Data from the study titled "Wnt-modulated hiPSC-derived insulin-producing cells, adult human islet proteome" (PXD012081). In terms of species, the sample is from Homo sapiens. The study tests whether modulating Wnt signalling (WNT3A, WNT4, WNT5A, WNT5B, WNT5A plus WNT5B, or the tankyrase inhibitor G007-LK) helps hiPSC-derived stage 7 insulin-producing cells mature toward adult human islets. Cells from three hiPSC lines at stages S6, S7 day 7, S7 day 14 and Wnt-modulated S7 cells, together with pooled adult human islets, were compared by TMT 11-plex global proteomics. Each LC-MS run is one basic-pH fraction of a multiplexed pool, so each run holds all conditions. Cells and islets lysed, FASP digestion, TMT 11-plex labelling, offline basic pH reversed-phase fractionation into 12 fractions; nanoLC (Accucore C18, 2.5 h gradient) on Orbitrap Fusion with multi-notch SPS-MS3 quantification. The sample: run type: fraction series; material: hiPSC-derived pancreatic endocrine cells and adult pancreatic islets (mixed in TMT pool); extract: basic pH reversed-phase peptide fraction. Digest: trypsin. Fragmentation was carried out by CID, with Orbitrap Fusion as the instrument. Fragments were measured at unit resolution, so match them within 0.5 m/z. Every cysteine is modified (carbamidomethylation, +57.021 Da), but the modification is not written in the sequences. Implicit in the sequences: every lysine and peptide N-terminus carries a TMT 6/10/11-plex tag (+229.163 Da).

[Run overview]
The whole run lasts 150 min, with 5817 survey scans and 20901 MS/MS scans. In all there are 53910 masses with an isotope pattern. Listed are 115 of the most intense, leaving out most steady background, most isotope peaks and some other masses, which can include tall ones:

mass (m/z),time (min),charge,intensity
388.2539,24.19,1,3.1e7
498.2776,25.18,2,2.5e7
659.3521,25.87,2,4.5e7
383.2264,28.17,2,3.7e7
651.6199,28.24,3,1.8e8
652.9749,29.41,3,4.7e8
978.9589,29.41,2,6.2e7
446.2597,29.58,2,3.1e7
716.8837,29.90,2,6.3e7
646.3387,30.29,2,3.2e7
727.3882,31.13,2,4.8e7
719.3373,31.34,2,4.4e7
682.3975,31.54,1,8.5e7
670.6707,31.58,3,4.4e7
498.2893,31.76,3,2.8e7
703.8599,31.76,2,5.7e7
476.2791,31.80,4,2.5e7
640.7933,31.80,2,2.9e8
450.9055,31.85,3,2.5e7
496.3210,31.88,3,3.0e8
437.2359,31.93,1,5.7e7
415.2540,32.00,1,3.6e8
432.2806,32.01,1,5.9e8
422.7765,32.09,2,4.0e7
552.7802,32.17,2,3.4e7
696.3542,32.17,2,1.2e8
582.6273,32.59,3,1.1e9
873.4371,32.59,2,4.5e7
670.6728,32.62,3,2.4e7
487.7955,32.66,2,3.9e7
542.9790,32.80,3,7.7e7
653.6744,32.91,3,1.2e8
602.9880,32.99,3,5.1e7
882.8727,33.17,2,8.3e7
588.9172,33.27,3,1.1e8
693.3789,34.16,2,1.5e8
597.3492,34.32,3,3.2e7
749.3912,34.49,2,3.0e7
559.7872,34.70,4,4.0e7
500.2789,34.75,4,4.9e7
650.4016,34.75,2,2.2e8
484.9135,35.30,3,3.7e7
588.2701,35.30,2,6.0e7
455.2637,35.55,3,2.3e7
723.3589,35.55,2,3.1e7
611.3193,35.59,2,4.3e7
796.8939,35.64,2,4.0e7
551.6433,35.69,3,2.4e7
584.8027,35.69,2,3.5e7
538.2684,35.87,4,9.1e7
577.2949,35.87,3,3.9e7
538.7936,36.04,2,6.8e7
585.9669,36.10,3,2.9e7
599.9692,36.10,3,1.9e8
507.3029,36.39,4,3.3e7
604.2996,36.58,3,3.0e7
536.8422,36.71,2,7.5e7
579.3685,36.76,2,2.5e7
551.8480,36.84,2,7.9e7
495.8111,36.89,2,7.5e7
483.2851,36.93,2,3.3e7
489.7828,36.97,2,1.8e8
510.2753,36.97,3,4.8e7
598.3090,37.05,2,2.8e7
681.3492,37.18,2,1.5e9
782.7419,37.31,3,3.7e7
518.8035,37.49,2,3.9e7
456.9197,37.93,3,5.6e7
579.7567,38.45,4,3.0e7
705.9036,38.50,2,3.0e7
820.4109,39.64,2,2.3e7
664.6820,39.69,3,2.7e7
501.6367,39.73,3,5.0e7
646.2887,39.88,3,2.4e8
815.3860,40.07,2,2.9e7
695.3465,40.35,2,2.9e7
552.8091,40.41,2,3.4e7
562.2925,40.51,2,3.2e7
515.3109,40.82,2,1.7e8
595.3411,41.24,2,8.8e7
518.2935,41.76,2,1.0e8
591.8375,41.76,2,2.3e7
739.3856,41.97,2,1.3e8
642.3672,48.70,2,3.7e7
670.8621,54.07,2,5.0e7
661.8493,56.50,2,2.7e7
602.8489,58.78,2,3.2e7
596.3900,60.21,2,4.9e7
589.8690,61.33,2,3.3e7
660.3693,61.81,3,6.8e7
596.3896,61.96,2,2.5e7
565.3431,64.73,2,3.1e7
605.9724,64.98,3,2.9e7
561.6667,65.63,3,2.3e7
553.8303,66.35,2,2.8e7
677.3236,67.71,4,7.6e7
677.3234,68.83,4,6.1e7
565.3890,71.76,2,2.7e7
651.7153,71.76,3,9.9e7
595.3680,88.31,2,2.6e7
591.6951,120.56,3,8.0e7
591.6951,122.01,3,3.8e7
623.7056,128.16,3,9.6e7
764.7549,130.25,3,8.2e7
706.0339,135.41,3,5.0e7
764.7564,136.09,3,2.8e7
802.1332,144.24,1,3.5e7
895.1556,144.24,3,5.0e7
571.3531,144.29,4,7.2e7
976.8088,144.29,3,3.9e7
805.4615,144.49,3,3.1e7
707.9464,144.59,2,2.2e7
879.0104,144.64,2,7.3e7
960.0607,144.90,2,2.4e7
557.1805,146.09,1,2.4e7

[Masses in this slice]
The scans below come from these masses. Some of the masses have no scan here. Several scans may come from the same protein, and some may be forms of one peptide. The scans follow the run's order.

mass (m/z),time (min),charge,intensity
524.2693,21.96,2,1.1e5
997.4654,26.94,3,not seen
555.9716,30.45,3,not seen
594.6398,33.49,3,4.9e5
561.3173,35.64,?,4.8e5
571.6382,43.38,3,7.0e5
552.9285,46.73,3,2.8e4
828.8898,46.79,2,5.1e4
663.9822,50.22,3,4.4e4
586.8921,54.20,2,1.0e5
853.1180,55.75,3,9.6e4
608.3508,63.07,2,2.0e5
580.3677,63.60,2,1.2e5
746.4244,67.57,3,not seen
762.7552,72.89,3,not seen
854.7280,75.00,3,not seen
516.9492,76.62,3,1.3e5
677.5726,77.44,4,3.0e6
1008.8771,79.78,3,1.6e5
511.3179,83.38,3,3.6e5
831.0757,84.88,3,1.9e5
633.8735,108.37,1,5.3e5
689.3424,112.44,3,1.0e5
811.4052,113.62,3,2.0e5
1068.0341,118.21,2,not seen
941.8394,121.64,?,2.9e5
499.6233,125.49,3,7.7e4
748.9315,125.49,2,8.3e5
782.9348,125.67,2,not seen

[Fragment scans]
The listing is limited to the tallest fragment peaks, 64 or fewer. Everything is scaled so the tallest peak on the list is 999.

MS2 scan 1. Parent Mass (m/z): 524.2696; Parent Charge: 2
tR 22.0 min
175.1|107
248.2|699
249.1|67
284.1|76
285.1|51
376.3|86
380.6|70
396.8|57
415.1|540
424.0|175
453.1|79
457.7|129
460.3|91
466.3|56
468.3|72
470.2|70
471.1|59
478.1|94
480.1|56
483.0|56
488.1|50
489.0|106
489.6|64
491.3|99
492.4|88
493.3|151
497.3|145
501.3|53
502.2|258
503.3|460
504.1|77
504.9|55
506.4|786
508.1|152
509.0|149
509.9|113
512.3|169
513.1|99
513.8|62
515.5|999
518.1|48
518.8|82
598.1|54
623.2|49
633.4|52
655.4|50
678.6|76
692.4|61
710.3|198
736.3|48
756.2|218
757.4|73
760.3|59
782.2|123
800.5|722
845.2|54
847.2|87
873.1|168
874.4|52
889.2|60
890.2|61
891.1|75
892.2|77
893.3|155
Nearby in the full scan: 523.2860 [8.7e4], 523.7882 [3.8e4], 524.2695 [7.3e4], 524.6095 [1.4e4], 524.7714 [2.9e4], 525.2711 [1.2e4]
First choice: not identified

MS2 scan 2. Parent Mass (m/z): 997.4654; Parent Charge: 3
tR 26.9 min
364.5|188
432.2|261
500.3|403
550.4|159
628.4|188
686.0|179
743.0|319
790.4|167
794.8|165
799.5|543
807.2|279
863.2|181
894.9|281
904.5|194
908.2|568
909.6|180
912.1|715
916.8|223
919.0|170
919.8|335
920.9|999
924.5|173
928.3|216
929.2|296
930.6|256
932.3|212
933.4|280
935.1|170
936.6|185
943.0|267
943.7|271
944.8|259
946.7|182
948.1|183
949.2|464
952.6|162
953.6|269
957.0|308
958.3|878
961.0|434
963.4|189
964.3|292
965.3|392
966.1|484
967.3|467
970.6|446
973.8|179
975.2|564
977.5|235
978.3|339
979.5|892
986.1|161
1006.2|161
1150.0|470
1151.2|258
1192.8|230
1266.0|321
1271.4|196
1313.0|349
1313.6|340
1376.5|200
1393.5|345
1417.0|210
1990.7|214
First choice: RQLQEDQENNLQDNQTSNSSPCR
Probability correct: 99%
Source protein: PHD finger protein 3 (PHF3, Q92576)
Identified fragments: y3 at 432.2; y7 at 807.2; y8 at 908.2; y12 at 1393.5; y16++ at 932.3; b6++ at 500.3; b9++ at 686.0; b10++ at 743.0; b11++ at 799.5; b12++ at 863.2; b13++ at 920.9; b14++ at 978.3; b18++ at 1192.8; y12-NH3 at 1376.5; b13-H2O++ at 912.1; b11-H2O++ or y7-NH3 at 790.4

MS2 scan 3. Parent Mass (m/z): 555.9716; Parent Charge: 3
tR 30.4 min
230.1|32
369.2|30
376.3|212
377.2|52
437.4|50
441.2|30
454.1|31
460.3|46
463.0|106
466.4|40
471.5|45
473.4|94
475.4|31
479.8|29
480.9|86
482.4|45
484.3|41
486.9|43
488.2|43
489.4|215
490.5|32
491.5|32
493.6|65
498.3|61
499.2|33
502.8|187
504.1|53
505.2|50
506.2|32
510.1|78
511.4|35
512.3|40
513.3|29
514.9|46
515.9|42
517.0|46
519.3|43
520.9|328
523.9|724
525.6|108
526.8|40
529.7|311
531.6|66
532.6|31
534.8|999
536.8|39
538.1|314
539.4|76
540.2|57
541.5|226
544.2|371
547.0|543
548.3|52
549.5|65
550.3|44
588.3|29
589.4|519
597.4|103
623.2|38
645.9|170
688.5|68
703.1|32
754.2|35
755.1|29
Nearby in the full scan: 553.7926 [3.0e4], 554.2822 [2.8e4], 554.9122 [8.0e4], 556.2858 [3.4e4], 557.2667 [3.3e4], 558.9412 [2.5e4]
First choice: NCQASTSQALK
Probability correct: 90%
Source protein: Helicase ARIP4 (RAD54L2, Q9Y4B4)
Identified fragments: y1 at 376.3; y2 at 489.4; y4 at 688.5; b9++ at 589.4; b10++ at 645.9; y7-H2O++ at 473.4; b7-H2O++ at 480.9; y1 iso1 at 377.2; y2 iso1 at 490.5

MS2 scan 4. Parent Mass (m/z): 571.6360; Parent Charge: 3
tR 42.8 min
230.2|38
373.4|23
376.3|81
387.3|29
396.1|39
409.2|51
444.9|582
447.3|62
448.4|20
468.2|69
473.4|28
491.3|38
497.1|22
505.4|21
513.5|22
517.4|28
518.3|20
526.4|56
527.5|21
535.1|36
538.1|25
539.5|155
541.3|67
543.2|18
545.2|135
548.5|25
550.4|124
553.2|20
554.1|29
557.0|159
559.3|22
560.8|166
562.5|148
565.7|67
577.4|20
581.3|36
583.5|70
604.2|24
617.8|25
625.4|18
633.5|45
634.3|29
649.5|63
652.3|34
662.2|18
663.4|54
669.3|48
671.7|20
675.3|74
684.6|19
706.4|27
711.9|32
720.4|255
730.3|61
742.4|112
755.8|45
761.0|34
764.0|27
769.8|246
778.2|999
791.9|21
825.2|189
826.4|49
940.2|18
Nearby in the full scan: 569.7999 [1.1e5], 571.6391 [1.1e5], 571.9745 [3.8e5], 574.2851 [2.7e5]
First choice: WKDYNCNVR
Probability correct: 99%
Source protein: Regenerating islet-derived protein 3-alpha (REG3A, Q06141)
Identified fragments: y5 at 662.2; y6 at 825.2; y8++ at 649.5; b3++ at 444.9; b4++ at 526.4; b5++ at 583.5; b6++ at 663.4; b7++ at 720.4; b8++ at 769.8

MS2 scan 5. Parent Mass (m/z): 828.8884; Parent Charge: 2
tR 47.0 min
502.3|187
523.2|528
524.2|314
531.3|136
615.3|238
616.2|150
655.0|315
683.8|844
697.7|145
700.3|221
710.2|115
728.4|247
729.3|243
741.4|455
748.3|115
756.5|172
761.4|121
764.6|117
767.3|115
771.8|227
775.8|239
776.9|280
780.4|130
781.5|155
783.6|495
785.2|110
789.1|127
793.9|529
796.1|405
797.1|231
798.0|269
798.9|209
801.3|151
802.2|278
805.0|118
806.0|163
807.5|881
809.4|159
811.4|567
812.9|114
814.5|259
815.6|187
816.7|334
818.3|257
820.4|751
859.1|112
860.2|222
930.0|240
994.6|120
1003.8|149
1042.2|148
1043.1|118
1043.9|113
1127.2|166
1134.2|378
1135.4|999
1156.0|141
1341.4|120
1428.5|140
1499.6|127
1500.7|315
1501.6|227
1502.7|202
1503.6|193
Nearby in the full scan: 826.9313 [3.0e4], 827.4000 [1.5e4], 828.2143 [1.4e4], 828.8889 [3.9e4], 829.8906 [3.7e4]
First choice: SGQLLMCDTCSR
Probability correct: 90%
Source protein: PHD finger protein 21A (PHF21A, Q96BD5)
Identified fragments: y4 at 523.2; y8 at 1042.2; b3 at 502.3; b4 at 615.3; b5 at 728.4; a5 at 700.3; y8 iso1 at 1043.1

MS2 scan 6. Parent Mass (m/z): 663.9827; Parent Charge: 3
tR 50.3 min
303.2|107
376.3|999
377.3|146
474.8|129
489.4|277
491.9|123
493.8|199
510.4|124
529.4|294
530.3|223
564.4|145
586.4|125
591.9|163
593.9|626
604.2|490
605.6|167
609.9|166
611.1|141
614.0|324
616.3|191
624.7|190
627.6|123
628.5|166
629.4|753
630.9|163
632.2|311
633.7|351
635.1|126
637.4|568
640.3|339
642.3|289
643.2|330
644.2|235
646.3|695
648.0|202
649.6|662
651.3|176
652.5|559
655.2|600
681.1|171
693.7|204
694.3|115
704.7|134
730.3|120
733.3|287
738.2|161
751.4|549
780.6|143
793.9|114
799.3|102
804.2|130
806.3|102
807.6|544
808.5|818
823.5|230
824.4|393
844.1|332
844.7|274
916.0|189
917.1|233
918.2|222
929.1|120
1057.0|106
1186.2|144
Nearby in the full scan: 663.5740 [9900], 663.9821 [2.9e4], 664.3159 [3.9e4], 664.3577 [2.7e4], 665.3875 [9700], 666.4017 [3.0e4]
First choice: CESCYGAEAEDIK
Probability correct: 90%
Source protein: Endoplasmic reticulum-Golgi intermediate compartment protein 3 (ERGIC3, Q9Y282)
Identified fragments: y1 at 376.3; y2 at 489.4; y3 at 604.2; y4 at 733.3; b7++ at 529.4; b8++ at 593.9; b9++ at 629.4; b10++ at 693.7; b11++ at 751.4; b12++ at 807.6; y3-H2O at 586.4; b6++ or y7-H2O++ at 493.8; y1 iso1 at 377.3

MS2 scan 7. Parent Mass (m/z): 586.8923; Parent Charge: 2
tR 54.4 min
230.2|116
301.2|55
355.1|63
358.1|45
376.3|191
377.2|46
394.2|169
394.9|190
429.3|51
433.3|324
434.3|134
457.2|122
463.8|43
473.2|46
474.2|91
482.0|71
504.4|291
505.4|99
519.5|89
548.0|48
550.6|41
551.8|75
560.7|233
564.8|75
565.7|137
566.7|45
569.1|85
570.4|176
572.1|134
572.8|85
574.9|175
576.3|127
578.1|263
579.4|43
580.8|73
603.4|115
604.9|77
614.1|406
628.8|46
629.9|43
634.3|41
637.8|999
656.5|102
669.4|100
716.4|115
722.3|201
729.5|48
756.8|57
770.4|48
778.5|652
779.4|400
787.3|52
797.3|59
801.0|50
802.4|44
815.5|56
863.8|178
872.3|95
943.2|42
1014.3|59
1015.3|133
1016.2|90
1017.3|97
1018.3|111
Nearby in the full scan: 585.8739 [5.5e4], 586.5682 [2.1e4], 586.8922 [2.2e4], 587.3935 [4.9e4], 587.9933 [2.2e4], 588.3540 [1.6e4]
First choice: AGVLVQK
Probability correct: 99%
Source protein: Helicase ARIP4 (RAD54L2, Q9Y4B4)
Identified fragments: y1 at 376.3; y2 at 504.4; y3 at 603.4; y4 at 716.4; y5 at 815.5; b1 at 301.2; b3 at 457.2; b4 at 570.4; b5 at 669.4; a3 at 429.3; p-H2O++ at 578.1; y1 iso1 at 377.2; y2 iso1 at 505.4

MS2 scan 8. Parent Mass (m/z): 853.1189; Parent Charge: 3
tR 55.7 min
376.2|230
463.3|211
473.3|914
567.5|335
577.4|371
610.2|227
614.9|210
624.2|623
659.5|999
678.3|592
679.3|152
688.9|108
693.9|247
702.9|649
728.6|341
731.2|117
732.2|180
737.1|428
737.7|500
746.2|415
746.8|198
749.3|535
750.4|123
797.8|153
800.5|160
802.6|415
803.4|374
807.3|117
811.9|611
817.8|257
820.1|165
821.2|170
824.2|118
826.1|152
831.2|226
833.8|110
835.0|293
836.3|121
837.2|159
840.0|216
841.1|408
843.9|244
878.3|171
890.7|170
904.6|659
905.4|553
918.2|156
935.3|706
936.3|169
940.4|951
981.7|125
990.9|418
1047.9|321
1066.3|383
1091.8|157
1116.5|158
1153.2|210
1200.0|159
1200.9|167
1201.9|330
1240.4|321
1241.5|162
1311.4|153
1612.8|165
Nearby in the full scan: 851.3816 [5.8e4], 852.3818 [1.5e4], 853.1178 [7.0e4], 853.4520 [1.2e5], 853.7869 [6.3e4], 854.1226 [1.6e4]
First choice: GKGEDSTLASSMGEATNSK
Probability correct: 99%
Source protein: Helicase ARIP4 (RAD54L2, Q9Y4B4)
Identified fragments: y1 at 376.2; y2 at 463.3; y4 at 678.3; y5 at 749.3; y6 at 878.3; y7 at 935.3; y8 at 1066.3; y9 at 1153.2; y10 at 1240.4; y11 at 1311.4; y14 at 1612.8; y14++ at 807.3; b5++ at 473.3; b7++ at 567.5; b8++ at 624.2; b9++ at 659.5; b10++ at 702.9; b11++ at 746.2; b12++ at 811.9; b14++ at 904.6; b15++ at 940.4; b16++ at 990.9; b17++ at 1047.9; b18++ at 1091.8; y5-NH3 at 732.2; y14-H2O++ at 797.8; b7-NH3 at 1116.5; b10-H2O++ at 693.9; b13-H2O++ at 831.2; y9++ or y3 at 577.4; y4 iso1 at 679.3; y5 iso1 at 750.4; y7 iso1 at 936.3; y10 iso1 at 1241.5

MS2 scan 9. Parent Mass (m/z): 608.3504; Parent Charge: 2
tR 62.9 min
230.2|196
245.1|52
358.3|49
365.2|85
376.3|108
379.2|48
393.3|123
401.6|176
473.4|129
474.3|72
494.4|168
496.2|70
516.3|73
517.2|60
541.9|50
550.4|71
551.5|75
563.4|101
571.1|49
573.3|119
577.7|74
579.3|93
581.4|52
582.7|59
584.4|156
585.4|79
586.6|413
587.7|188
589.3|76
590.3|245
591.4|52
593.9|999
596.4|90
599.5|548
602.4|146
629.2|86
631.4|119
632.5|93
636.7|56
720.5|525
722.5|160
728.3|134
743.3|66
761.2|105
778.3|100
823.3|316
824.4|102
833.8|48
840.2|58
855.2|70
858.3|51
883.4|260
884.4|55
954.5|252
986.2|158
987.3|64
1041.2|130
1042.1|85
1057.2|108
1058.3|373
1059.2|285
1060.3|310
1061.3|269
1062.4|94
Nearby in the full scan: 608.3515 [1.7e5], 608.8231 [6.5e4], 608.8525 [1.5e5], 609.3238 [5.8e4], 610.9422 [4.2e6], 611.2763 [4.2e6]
First choice: YTILYASR
Probability correct: 99%
Source protein: Protogenin (PRTG, Q2VWP7)
Identified fragments: y4 at 496.2; y6 at 722.5; y7 at 823.3; b1 at 393.3; b2 at 494.4; b4 at 720.5; b5 at 883.4; b6 at 954.5; y2-NH3 at 245.1; b3-H2O at 589.3; a1 at 365.2; a3 at 579.3; p-H2O++ at 599.5; y7 iso1 at 824.4; b5 iso1 at 884.4

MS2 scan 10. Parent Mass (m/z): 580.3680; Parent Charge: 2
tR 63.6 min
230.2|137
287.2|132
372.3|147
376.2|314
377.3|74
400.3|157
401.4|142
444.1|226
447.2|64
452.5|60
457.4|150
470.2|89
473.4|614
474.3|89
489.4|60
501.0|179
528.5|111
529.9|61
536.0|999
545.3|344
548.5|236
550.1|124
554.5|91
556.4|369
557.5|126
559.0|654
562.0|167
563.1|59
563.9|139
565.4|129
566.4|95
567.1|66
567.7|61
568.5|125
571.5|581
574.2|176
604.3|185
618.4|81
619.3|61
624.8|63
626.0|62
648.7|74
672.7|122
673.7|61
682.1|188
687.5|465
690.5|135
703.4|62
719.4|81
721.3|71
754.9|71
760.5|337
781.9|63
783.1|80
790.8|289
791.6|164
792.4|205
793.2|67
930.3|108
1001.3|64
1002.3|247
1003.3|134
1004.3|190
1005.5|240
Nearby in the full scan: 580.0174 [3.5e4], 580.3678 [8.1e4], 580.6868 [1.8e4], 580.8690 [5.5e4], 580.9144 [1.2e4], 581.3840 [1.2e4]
First choice: GIGVMPK
Probability correct: 80%
Alternative assignments: GLGVMPK 20%
These differ only by I and L, which have the same mass.
Source protein: Coronin-2A (CORO2A, Q92828) (or a close relative)
Identified fragments, assuming the first: y1 at 376.2; y2 at 473.4; y3 at 604.3; y4 at 703.4; y5 at 760.5; b1 at 287.2; b2 at 400.3; b3 at 457.4; b4 at 556.4; b5 at 687.5; a2 at 372.3; p-H2O++ at 571.5; y1 iso1 at 377.3; y2 iso1 at 474.3; b4 iso1 at 557.5

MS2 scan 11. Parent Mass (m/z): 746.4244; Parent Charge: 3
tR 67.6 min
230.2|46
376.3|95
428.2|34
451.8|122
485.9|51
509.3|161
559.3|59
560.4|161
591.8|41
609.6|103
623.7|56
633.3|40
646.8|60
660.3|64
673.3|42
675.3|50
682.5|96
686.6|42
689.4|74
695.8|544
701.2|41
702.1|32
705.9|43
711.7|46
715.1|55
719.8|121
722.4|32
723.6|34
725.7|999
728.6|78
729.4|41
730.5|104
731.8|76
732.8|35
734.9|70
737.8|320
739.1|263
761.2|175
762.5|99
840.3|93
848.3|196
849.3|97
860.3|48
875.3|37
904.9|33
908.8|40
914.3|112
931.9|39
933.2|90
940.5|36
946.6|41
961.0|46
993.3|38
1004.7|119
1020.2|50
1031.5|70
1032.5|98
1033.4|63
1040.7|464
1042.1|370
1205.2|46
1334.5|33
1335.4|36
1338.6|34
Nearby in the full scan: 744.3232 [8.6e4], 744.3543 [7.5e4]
First choice: SLESDVKGDTSGNLK
Probability correct: 99%
Source protein: Annexin A13 (ANXA13, P27216)
Identified fragments: y1 at 376.3; y4 at 660.3; y6 at 848.3; y9++ at 689.4; y10++ at 739.1; y12++ at 840.3; y12+++ at 560.4; y14++ at 961.0; b3 at 559.3; b5 at 761.2; b6 at 860.3; b7++ at 609.6; b9++ at 695.8; y6 iso1 at 849.3

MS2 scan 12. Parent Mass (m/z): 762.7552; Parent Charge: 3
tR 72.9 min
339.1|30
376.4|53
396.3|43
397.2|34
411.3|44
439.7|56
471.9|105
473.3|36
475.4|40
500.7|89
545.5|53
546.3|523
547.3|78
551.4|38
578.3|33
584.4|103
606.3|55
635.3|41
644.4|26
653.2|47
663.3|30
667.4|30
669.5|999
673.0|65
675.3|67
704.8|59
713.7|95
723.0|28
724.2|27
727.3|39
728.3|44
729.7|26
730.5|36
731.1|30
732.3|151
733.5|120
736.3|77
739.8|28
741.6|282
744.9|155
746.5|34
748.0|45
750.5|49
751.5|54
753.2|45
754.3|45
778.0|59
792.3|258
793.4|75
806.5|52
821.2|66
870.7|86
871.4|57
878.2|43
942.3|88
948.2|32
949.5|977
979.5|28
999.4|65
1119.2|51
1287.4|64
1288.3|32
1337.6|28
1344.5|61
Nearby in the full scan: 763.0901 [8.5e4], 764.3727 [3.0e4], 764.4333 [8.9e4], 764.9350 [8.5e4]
First choice: VGPP[Oxidation]GPAGAP[Oxidation]GPAGPLGEP[Oxidation]GK
Probability correct: 70%
Alternative assignments: another sequence or form 30%
Source protein: Collagen alpha-2(V) chain (COL5A2, P05997), if the peptide is right
Identified fragments: y3 at 546.3; y4 at 675.3; y5 at 732.3; y7 at 942.3; y7++ at 471.9; y8 at 999.4; y8++ at 500.7; y10++ at 584.4; y12 at 1337.6; y12++ at 669.5; y13++ at 704.8; y20++ at 979.5; b5 at 653.2; b7 at 821.2; b8 at 878.2; b9 at 949.5; b13 at 1287.4; b14 at 1344.5; b18++ at 870.7; y3 iso1 at 547.3; b13 iso1 at 1288.3

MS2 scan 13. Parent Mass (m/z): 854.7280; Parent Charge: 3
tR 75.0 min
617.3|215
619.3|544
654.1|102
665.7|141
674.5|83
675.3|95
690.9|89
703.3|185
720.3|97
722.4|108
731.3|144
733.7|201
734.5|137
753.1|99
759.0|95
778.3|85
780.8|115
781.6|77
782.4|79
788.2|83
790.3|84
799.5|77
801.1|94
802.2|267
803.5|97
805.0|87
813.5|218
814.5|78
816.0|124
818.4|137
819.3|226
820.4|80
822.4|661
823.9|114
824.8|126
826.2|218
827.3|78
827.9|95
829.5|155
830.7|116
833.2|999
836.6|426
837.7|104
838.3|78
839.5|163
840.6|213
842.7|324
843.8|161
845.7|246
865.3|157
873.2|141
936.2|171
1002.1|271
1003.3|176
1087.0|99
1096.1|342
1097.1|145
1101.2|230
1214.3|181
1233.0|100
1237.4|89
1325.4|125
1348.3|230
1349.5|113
First choice: QTEDVAEVLN[Deamidated]HCASSNWSER
Probability correct: 98%
Source protein: CLIP-associating protein 1 (CLASP1, Q7Z460)
Identified fragments: y5 at 690.9; y6 at 778.3; y7 at 865.3; y8 at 936.2; y9 at 1096.1; y10++ at 617.3; y11 at 1348.3; y11++ at 674.5; y12++ at 731.3; y13++ at 780.8; b4 at 703.3; b5 at 802.2; b6 at 873.2; b9 at 1214.3; b11++ at 733.7; y9 iso1 at 1097.1; y11 iso1 at 1349.5

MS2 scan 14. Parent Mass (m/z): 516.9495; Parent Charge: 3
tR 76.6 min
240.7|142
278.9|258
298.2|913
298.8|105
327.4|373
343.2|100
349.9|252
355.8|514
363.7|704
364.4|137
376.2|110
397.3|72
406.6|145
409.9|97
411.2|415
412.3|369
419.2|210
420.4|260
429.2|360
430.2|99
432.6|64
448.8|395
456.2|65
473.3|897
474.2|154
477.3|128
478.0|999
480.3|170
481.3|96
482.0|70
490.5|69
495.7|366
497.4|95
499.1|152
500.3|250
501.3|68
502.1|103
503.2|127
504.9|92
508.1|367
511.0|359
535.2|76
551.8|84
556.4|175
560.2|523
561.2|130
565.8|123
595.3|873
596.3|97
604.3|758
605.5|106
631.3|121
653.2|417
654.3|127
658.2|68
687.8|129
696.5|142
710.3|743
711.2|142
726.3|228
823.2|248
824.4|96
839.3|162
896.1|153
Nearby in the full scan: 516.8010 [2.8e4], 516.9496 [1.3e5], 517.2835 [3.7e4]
First choice: LHDMLGPHMLR
Probability correct: 99%
Source protein: Chromodomain-helicase-DNA-binding protein 4 (CHD4, Q14839)
Identified fragments: y3 at 419.2; y5 at 653.2; y5++ at 327.4; y6 at 710.3; y6++ at 355.8; y8++ at 478.0; y9++ at 535.2; b1 at 343.2; b2 at 480.3; b2++ at 240.7; b3 at 595.3; b3++ at 298.2; b4 at 726.3; b4++ at 363.7; b5++ at 420.4; b6++ at 448.8; b7++ at 497.4; b8++ at 565.8; b9++ at 631.3; b10++ at 687.8; p-H2O+++ at 511.0; b3 iso1 at 596.3; y5 iso1 at 654.3; y6 iso1 at 711.2

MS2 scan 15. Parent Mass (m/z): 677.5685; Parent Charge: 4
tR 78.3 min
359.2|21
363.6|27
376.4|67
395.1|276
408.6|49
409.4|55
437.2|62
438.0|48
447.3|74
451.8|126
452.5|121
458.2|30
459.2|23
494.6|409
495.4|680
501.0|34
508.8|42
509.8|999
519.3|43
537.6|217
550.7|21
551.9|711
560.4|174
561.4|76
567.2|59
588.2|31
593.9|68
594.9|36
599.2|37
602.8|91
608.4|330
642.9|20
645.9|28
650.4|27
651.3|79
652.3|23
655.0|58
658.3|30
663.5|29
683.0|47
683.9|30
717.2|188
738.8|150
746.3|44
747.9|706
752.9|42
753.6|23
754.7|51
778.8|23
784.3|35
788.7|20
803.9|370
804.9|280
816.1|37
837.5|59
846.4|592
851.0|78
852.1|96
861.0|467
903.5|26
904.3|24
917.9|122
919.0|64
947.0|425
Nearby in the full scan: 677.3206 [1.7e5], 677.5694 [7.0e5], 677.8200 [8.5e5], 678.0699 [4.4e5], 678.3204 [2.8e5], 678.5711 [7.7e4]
First choice: no peptide assigned

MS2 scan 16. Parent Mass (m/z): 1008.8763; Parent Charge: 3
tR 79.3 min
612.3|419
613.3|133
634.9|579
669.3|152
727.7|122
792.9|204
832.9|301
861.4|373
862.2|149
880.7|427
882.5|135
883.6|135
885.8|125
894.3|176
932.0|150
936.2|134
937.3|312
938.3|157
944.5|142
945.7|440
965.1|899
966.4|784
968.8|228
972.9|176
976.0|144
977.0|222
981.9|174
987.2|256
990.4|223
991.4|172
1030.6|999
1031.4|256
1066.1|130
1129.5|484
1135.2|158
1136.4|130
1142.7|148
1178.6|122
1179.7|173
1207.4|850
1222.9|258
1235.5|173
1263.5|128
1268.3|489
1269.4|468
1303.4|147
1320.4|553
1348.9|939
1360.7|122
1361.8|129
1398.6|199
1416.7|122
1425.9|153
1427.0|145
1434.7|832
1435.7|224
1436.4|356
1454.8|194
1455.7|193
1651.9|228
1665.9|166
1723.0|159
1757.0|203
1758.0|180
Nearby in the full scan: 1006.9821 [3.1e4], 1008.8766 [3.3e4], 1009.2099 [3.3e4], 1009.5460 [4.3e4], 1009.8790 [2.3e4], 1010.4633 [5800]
First choice: VGP[Oxidation]P[Oxidation]GPAGAP[Oxidation]GPAGPLGEP[Oxidation]GKEGPP[Oxidation]GLR
Probability correct: 60%
Alternative assignments: VGPP[Oxidation]GP[Oxidation]AGAP[Oxidation]GPAGPLGEP[Oxidation]GKEGPP[Oxidation]GLR 10%; another sequence or form 30%
The site of the modification is ambiguous.
Source protein: Collagen alpha-2(V) chain (COL5A2, P05997), if the peptide is right
Identified fragments, assuming the first: y10 at 1268.3; y10++ at 634.9; y12 at 1454.8; y14++ at 832.9; y15++ at 861.4; y17++ at 945.7; y19++ at 1030.6; y20++ at 1066.1; y23++ at 1178.6; y25++ at 1263.5; y26++ at 1320.4; y26+++ at 880.7; y27++ at 1348.9; b5 at 669.3; b8 at 894.3; b13 at 1303.4; b21++ at 1142.7; b23++ at 1235.5; b27++ at 1425.9; b27-H2O++ at 1416.7; y6 or b4 at 612.3; b9 or y18-H2O++ at 965.1; y24++ or b22++ at 1207.4; y10 iso1 at 1269.4; y12 iso1 at 1455.7

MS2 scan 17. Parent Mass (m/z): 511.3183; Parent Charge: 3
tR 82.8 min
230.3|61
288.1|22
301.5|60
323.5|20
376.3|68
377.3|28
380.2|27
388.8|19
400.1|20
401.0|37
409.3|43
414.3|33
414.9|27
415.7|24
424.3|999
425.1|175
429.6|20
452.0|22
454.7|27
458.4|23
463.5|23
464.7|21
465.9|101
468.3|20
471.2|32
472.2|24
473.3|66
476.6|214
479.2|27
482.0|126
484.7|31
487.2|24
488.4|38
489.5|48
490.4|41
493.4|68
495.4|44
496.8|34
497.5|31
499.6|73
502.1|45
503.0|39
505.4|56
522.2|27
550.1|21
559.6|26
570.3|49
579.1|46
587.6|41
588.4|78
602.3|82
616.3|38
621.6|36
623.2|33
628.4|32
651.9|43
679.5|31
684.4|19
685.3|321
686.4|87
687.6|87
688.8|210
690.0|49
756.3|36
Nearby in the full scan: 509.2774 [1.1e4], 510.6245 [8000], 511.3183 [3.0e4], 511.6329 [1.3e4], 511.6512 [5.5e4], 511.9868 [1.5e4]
First choice: ALRDFNIPK
Probability correct: 40%
Alternative assignments: RTEKSPSLR 10%; another sequence or form 50%
The evidence is split between these peptides.
Source protein: Dynein axonemal heavy chain 17 (DNAH17, Q9UFH2), if the peptide is right
Identified fragments, assuming the first: y1 at 376.3; y2 at 473.3; y5++ at 424.3; y6++ at 482.0; b2 at 414.3; b3 at 570.3; b4 at 685.3; b4 iso1 at 686.4

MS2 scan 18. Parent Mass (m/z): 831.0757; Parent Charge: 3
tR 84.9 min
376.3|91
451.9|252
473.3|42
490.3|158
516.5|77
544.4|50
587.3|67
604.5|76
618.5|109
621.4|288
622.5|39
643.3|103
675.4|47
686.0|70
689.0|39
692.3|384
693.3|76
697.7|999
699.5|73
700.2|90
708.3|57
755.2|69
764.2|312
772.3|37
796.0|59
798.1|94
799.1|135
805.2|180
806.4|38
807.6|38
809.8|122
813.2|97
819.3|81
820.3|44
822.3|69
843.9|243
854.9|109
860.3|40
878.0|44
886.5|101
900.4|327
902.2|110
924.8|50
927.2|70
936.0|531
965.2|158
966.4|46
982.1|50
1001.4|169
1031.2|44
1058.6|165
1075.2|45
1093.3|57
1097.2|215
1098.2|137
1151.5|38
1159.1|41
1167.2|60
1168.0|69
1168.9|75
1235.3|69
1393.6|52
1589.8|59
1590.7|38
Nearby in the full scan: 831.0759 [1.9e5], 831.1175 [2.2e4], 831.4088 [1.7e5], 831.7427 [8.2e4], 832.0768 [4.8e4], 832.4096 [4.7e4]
First choice: RGEQSDEGFYQCLAMNK
Probability correct: 99%
Source protein: Protogenin (PRTG, Q2VWP7)
Identified fragments: y1 at 376.3; y2 at 490.3; y3 at 621.4; y4 at 692.3; y5 at 805.2; y6 at 965.2; y11 at 1589.8; b4 at 700.2; b6 at 902.2; b6++ at 451.9; b9 at 1235.3; b9++ at 618.5; b11++ at 764.2; b13++ at 900.4; b14++ at 936.0; b15++ at 1001.4; b16++ at 1058.6; y2-NH3 at 473.3; b12++ or y12-H2O++ at 843.9; y3 iso1 at 622.5; y4 iso1 at 693.3; y5 iso1 at 806.4; y6 iso1 at 966.4; y11 iso1 at 1590.7

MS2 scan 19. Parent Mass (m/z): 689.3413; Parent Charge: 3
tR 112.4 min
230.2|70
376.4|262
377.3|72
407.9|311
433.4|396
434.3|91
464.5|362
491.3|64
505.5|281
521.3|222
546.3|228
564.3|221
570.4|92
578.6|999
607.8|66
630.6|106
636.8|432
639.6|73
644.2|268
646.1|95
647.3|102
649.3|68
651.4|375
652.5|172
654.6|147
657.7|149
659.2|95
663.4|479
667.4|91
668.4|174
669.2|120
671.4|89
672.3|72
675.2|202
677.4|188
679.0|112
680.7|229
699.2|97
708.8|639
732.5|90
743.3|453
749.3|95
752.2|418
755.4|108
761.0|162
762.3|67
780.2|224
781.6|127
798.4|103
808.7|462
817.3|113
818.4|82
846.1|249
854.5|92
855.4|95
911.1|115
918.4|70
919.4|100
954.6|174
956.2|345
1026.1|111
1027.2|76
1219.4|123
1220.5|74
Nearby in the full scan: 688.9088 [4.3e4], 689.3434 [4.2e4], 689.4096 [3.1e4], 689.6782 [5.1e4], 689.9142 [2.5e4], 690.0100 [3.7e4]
First choice: NSDMHLLDMESMGK
Probability correct: 99%
Source protein: Rab GTPase-activating protein 1-like (RABGAP1L, Q5R372)
Identified fragments: y1 at 376.4; y2 at 433.4; y3 at 564.3; y4 at 651.4; y8++ at 570.4; y11++ at 761.0; b3 at 546.3; b4 at 677.4; b5++ at 407.9; b6++ at 464.5; b7++ at 521.3; b8++ at 578.6; b9++ at 644.2; b10++ at 708.8; b11++ at 752.2; b12++ at 817.3; b13++ at 846.1; a4 at 649.3; y1 iso1 at 377.3; y2 iso1 at 434.3; y4 iso1 at 652.5

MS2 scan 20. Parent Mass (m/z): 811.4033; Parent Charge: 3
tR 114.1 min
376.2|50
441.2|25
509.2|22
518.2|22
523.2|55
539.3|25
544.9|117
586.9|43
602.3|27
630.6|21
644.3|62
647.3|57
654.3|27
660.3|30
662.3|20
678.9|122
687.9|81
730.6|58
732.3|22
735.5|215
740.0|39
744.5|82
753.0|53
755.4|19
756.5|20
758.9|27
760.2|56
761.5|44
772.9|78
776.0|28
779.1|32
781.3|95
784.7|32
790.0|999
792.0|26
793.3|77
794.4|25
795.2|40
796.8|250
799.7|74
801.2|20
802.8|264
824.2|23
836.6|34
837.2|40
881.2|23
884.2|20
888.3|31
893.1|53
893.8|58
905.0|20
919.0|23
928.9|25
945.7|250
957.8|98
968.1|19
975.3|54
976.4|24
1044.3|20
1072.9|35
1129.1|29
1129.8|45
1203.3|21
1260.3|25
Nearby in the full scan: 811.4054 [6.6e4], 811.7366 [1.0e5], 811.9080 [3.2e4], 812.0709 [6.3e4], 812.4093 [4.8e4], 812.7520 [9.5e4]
First choice: HSAEVAGYQDSIGQLEN[Deamidated]DLR
Probability correct: 95%
Source protein: Alpha-internexin (INA, Q16352)
Identified fragments: y4 at 518.2; y5 at 647.3; y6 at 760.2; y7 at 888.3; b4 at 654.3; b10++ at 644.3; b11++ at 687.9; b12++ at 744.5; b13++ at 772.9; b16++ at 957.8; b18++ at 1072.9; b11-H2O++ at 678.9; b12-H2O++ or b5-H2O at 735.5; y17-H2O++ or y8 at 945.7

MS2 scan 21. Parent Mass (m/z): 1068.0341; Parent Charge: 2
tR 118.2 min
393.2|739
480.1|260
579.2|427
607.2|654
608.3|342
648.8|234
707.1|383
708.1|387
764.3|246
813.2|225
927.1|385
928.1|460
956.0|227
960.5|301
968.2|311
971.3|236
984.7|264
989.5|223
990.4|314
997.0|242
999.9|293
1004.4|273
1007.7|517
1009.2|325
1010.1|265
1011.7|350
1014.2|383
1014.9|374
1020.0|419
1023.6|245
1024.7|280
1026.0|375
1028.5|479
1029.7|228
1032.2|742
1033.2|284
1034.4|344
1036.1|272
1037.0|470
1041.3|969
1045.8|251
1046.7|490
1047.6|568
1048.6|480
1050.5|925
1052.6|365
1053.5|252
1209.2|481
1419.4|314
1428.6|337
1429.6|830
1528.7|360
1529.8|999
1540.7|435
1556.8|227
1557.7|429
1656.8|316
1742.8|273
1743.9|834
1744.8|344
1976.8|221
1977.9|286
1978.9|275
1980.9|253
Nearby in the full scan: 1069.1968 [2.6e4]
First choice: SYVQGYSLSQADVDAFR
Probability correct: 99%
Source protein: Isoform 3 of Cysteine--tRNA ligase, cytoplasmic (CARS1, P49589-3)
Identified fragments: y3 at 393.2; y5 at 607.2; y13 at 1428.6; y14 at 1556.8; b2 at 480.1; b3 at 579.2; b4 at 707.1; b5 at 764.3; b6 at 927.1; b7 at 1014.2; b12 at 1528.7; b14 at 1742.8; y5 iso1 at 608.3

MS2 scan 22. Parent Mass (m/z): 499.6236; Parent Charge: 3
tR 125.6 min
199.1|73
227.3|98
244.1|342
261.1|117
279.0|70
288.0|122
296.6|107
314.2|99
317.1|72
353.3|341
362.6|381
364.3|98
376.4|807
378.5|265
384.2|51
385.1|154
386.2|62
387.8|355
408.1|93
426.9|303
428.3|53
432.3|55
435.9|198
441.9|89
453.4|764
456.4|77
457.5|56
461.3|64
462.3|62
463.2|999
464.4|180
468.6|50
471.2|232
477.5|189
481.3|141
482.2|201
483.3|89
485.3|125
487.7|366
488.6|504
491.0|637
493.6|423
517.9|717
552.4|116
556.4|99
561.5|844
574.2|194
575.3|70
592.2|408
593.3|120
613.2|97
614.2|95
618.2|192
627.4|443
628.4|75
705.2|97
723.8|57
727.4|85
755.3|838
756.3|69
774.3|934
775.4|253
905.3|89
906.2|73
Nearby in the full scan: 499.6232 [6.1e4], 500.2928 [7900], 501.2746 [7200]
First choice: LNVAFMESK
Probability correct: 99%
Source protein: Supervillin (SVIL, O95425)
Identified fragments: y1 at 376.4; y2 at 463.2; y3 at 592.2; y3++ at 296.6; y4++ at 362.6; y5++ at 435.9; y6++ at 471.2; b3 at 556.4; b4 at 627.4; b4++ at 314.2; b5 at 774.3; b5++ at 387.8; b6 at 905.3; b6++ at 453.4; b7++ at 517.9; b8++ at 561.5; y3-H2O at 574.2; b8-H2O++ at 552.4; p-H2O+++ at 493.6; y2 iso1 at 464.4; y3 iso1 at 593.3; b4 iso1 at 628.4; b5 iso1 at 775.4

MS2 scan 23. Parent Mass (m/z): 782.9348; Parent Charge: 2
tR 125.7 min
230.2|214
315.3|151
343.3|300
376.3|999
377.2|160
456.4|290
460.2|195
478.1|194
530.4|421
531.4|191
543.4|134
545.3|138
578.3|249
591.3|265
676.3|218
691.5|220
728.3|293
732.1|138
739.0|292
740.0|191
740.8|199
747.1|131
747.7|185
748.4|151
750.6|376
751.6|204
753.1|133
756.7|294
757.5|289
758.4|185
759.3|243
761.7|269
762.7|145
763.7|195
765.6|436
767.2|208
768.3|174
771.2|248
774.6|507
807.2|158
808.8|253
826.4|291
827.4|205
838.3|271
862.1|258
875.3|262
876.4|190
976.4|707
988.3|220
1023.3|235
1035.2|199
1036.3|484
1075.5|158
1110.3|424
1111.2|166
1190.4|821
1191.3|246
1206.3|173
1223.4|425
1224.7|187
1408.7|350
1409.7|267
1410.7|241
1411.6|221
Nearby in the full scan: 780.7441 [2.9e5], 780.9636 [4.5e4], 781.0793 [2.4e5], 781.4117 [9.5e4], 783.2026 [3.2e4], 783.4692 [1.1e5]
First choice: no confident match

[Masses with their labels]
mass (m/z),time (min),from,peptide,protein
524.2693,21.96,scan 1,unknown,-
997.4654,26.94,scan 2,RQLQEDQENNLQDNQTSNSSPCR,PHF3
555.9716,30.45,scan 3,NCQASTSQALK,RAD54L2
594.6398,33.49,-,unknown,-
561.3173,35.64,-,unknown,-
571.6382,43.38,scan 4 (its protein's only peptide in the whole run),WKDYNCNVR,REG3A (rests on one peptide)
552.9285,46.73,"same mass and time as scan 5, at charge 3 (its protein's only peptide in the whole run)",SGQLLMCDTCSR,PHF21A (rests on one peptide)
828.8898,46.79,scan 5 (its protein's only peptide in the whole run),SGQLLMCDTCSR,PHF21A (rests on one peptide)
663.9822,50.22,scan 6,CESCYGAEAEDIK,ERGIC3
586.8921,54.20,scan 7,AGVLVQK,RAD54L2
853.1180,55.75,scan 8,GKGEDSTLASSMGEATNSK,RAD54L2
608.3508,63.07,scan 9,YTILYASR,PRTG
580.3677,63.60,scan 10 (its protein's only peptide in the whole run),GIGVMPK (I or L uncertain),CORO2A (or a close relative) (rests on one peptide)
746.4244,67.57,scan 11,SLESDVKGDTSGNLK,ANXA13
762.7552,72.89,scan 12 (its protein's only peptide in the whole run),VGPP[Oxidation]GPAGAP[Oxidation]GPAGPLGEP[Oxidation]GK (uncertain),"COL5A2, if the peptide is right (rests on one peptide)"
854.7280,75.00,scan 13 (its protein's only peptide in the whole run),QTEDVAEVLN[Deamidated]HCASSNWSER,CLASP1 (rests on one peptide)
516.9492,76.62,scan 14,LHDMLGPHMLR,CHD4
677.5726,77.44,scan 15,unknown,-
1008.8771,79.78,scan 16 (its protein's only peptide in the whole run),VGP[Oxidation]P[Oxidation]GPAGAP[Oxidation]GPAGPLGEP[Oxidation]GKEGPP[Oxidation]GLR (uncertain),"COL5A2, if the peptide is right (rests on one peptide)"
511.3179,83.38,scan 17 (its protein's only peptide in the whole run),ALRDFNIPK (only a guess),"DNAH17, if the peptide is right (rests on one peptide)"
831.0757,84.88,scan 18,RGEQSDEGFYQCLAMNK,PRTG
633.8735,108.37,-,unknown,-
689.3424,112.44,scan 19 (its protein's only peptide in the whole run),NSDMHLLDMESMGK,RABGAP1L (rests on one peptide)
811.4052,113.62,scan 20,HSAEVAGYQDSIGQLEN[Deamidated]DLR,INA
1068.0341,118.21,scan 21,SYVQGYSLSQADVDAFR,CARS1
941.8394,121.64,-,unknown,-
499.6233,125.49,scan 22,LNVAFMESK,SVIL
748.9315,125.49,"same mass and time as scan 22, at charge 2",LNVAFMESK,SVIL
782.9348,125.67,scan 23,unknown,-

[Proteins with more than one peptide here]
- Scans 3, 7 and 8: 3 peptides of Helicase ARIP4 (RAD54L2, Q9Y4B4). These scans cover residues 470-480, 664-682 and 1064-1070 of its 1467 residues.
- Scans 9 and 18: 2 peptides of Protogenin (PRTG, Q2VWP7). These scans cover residues 102-118 and 853-860 of its 1150 residues.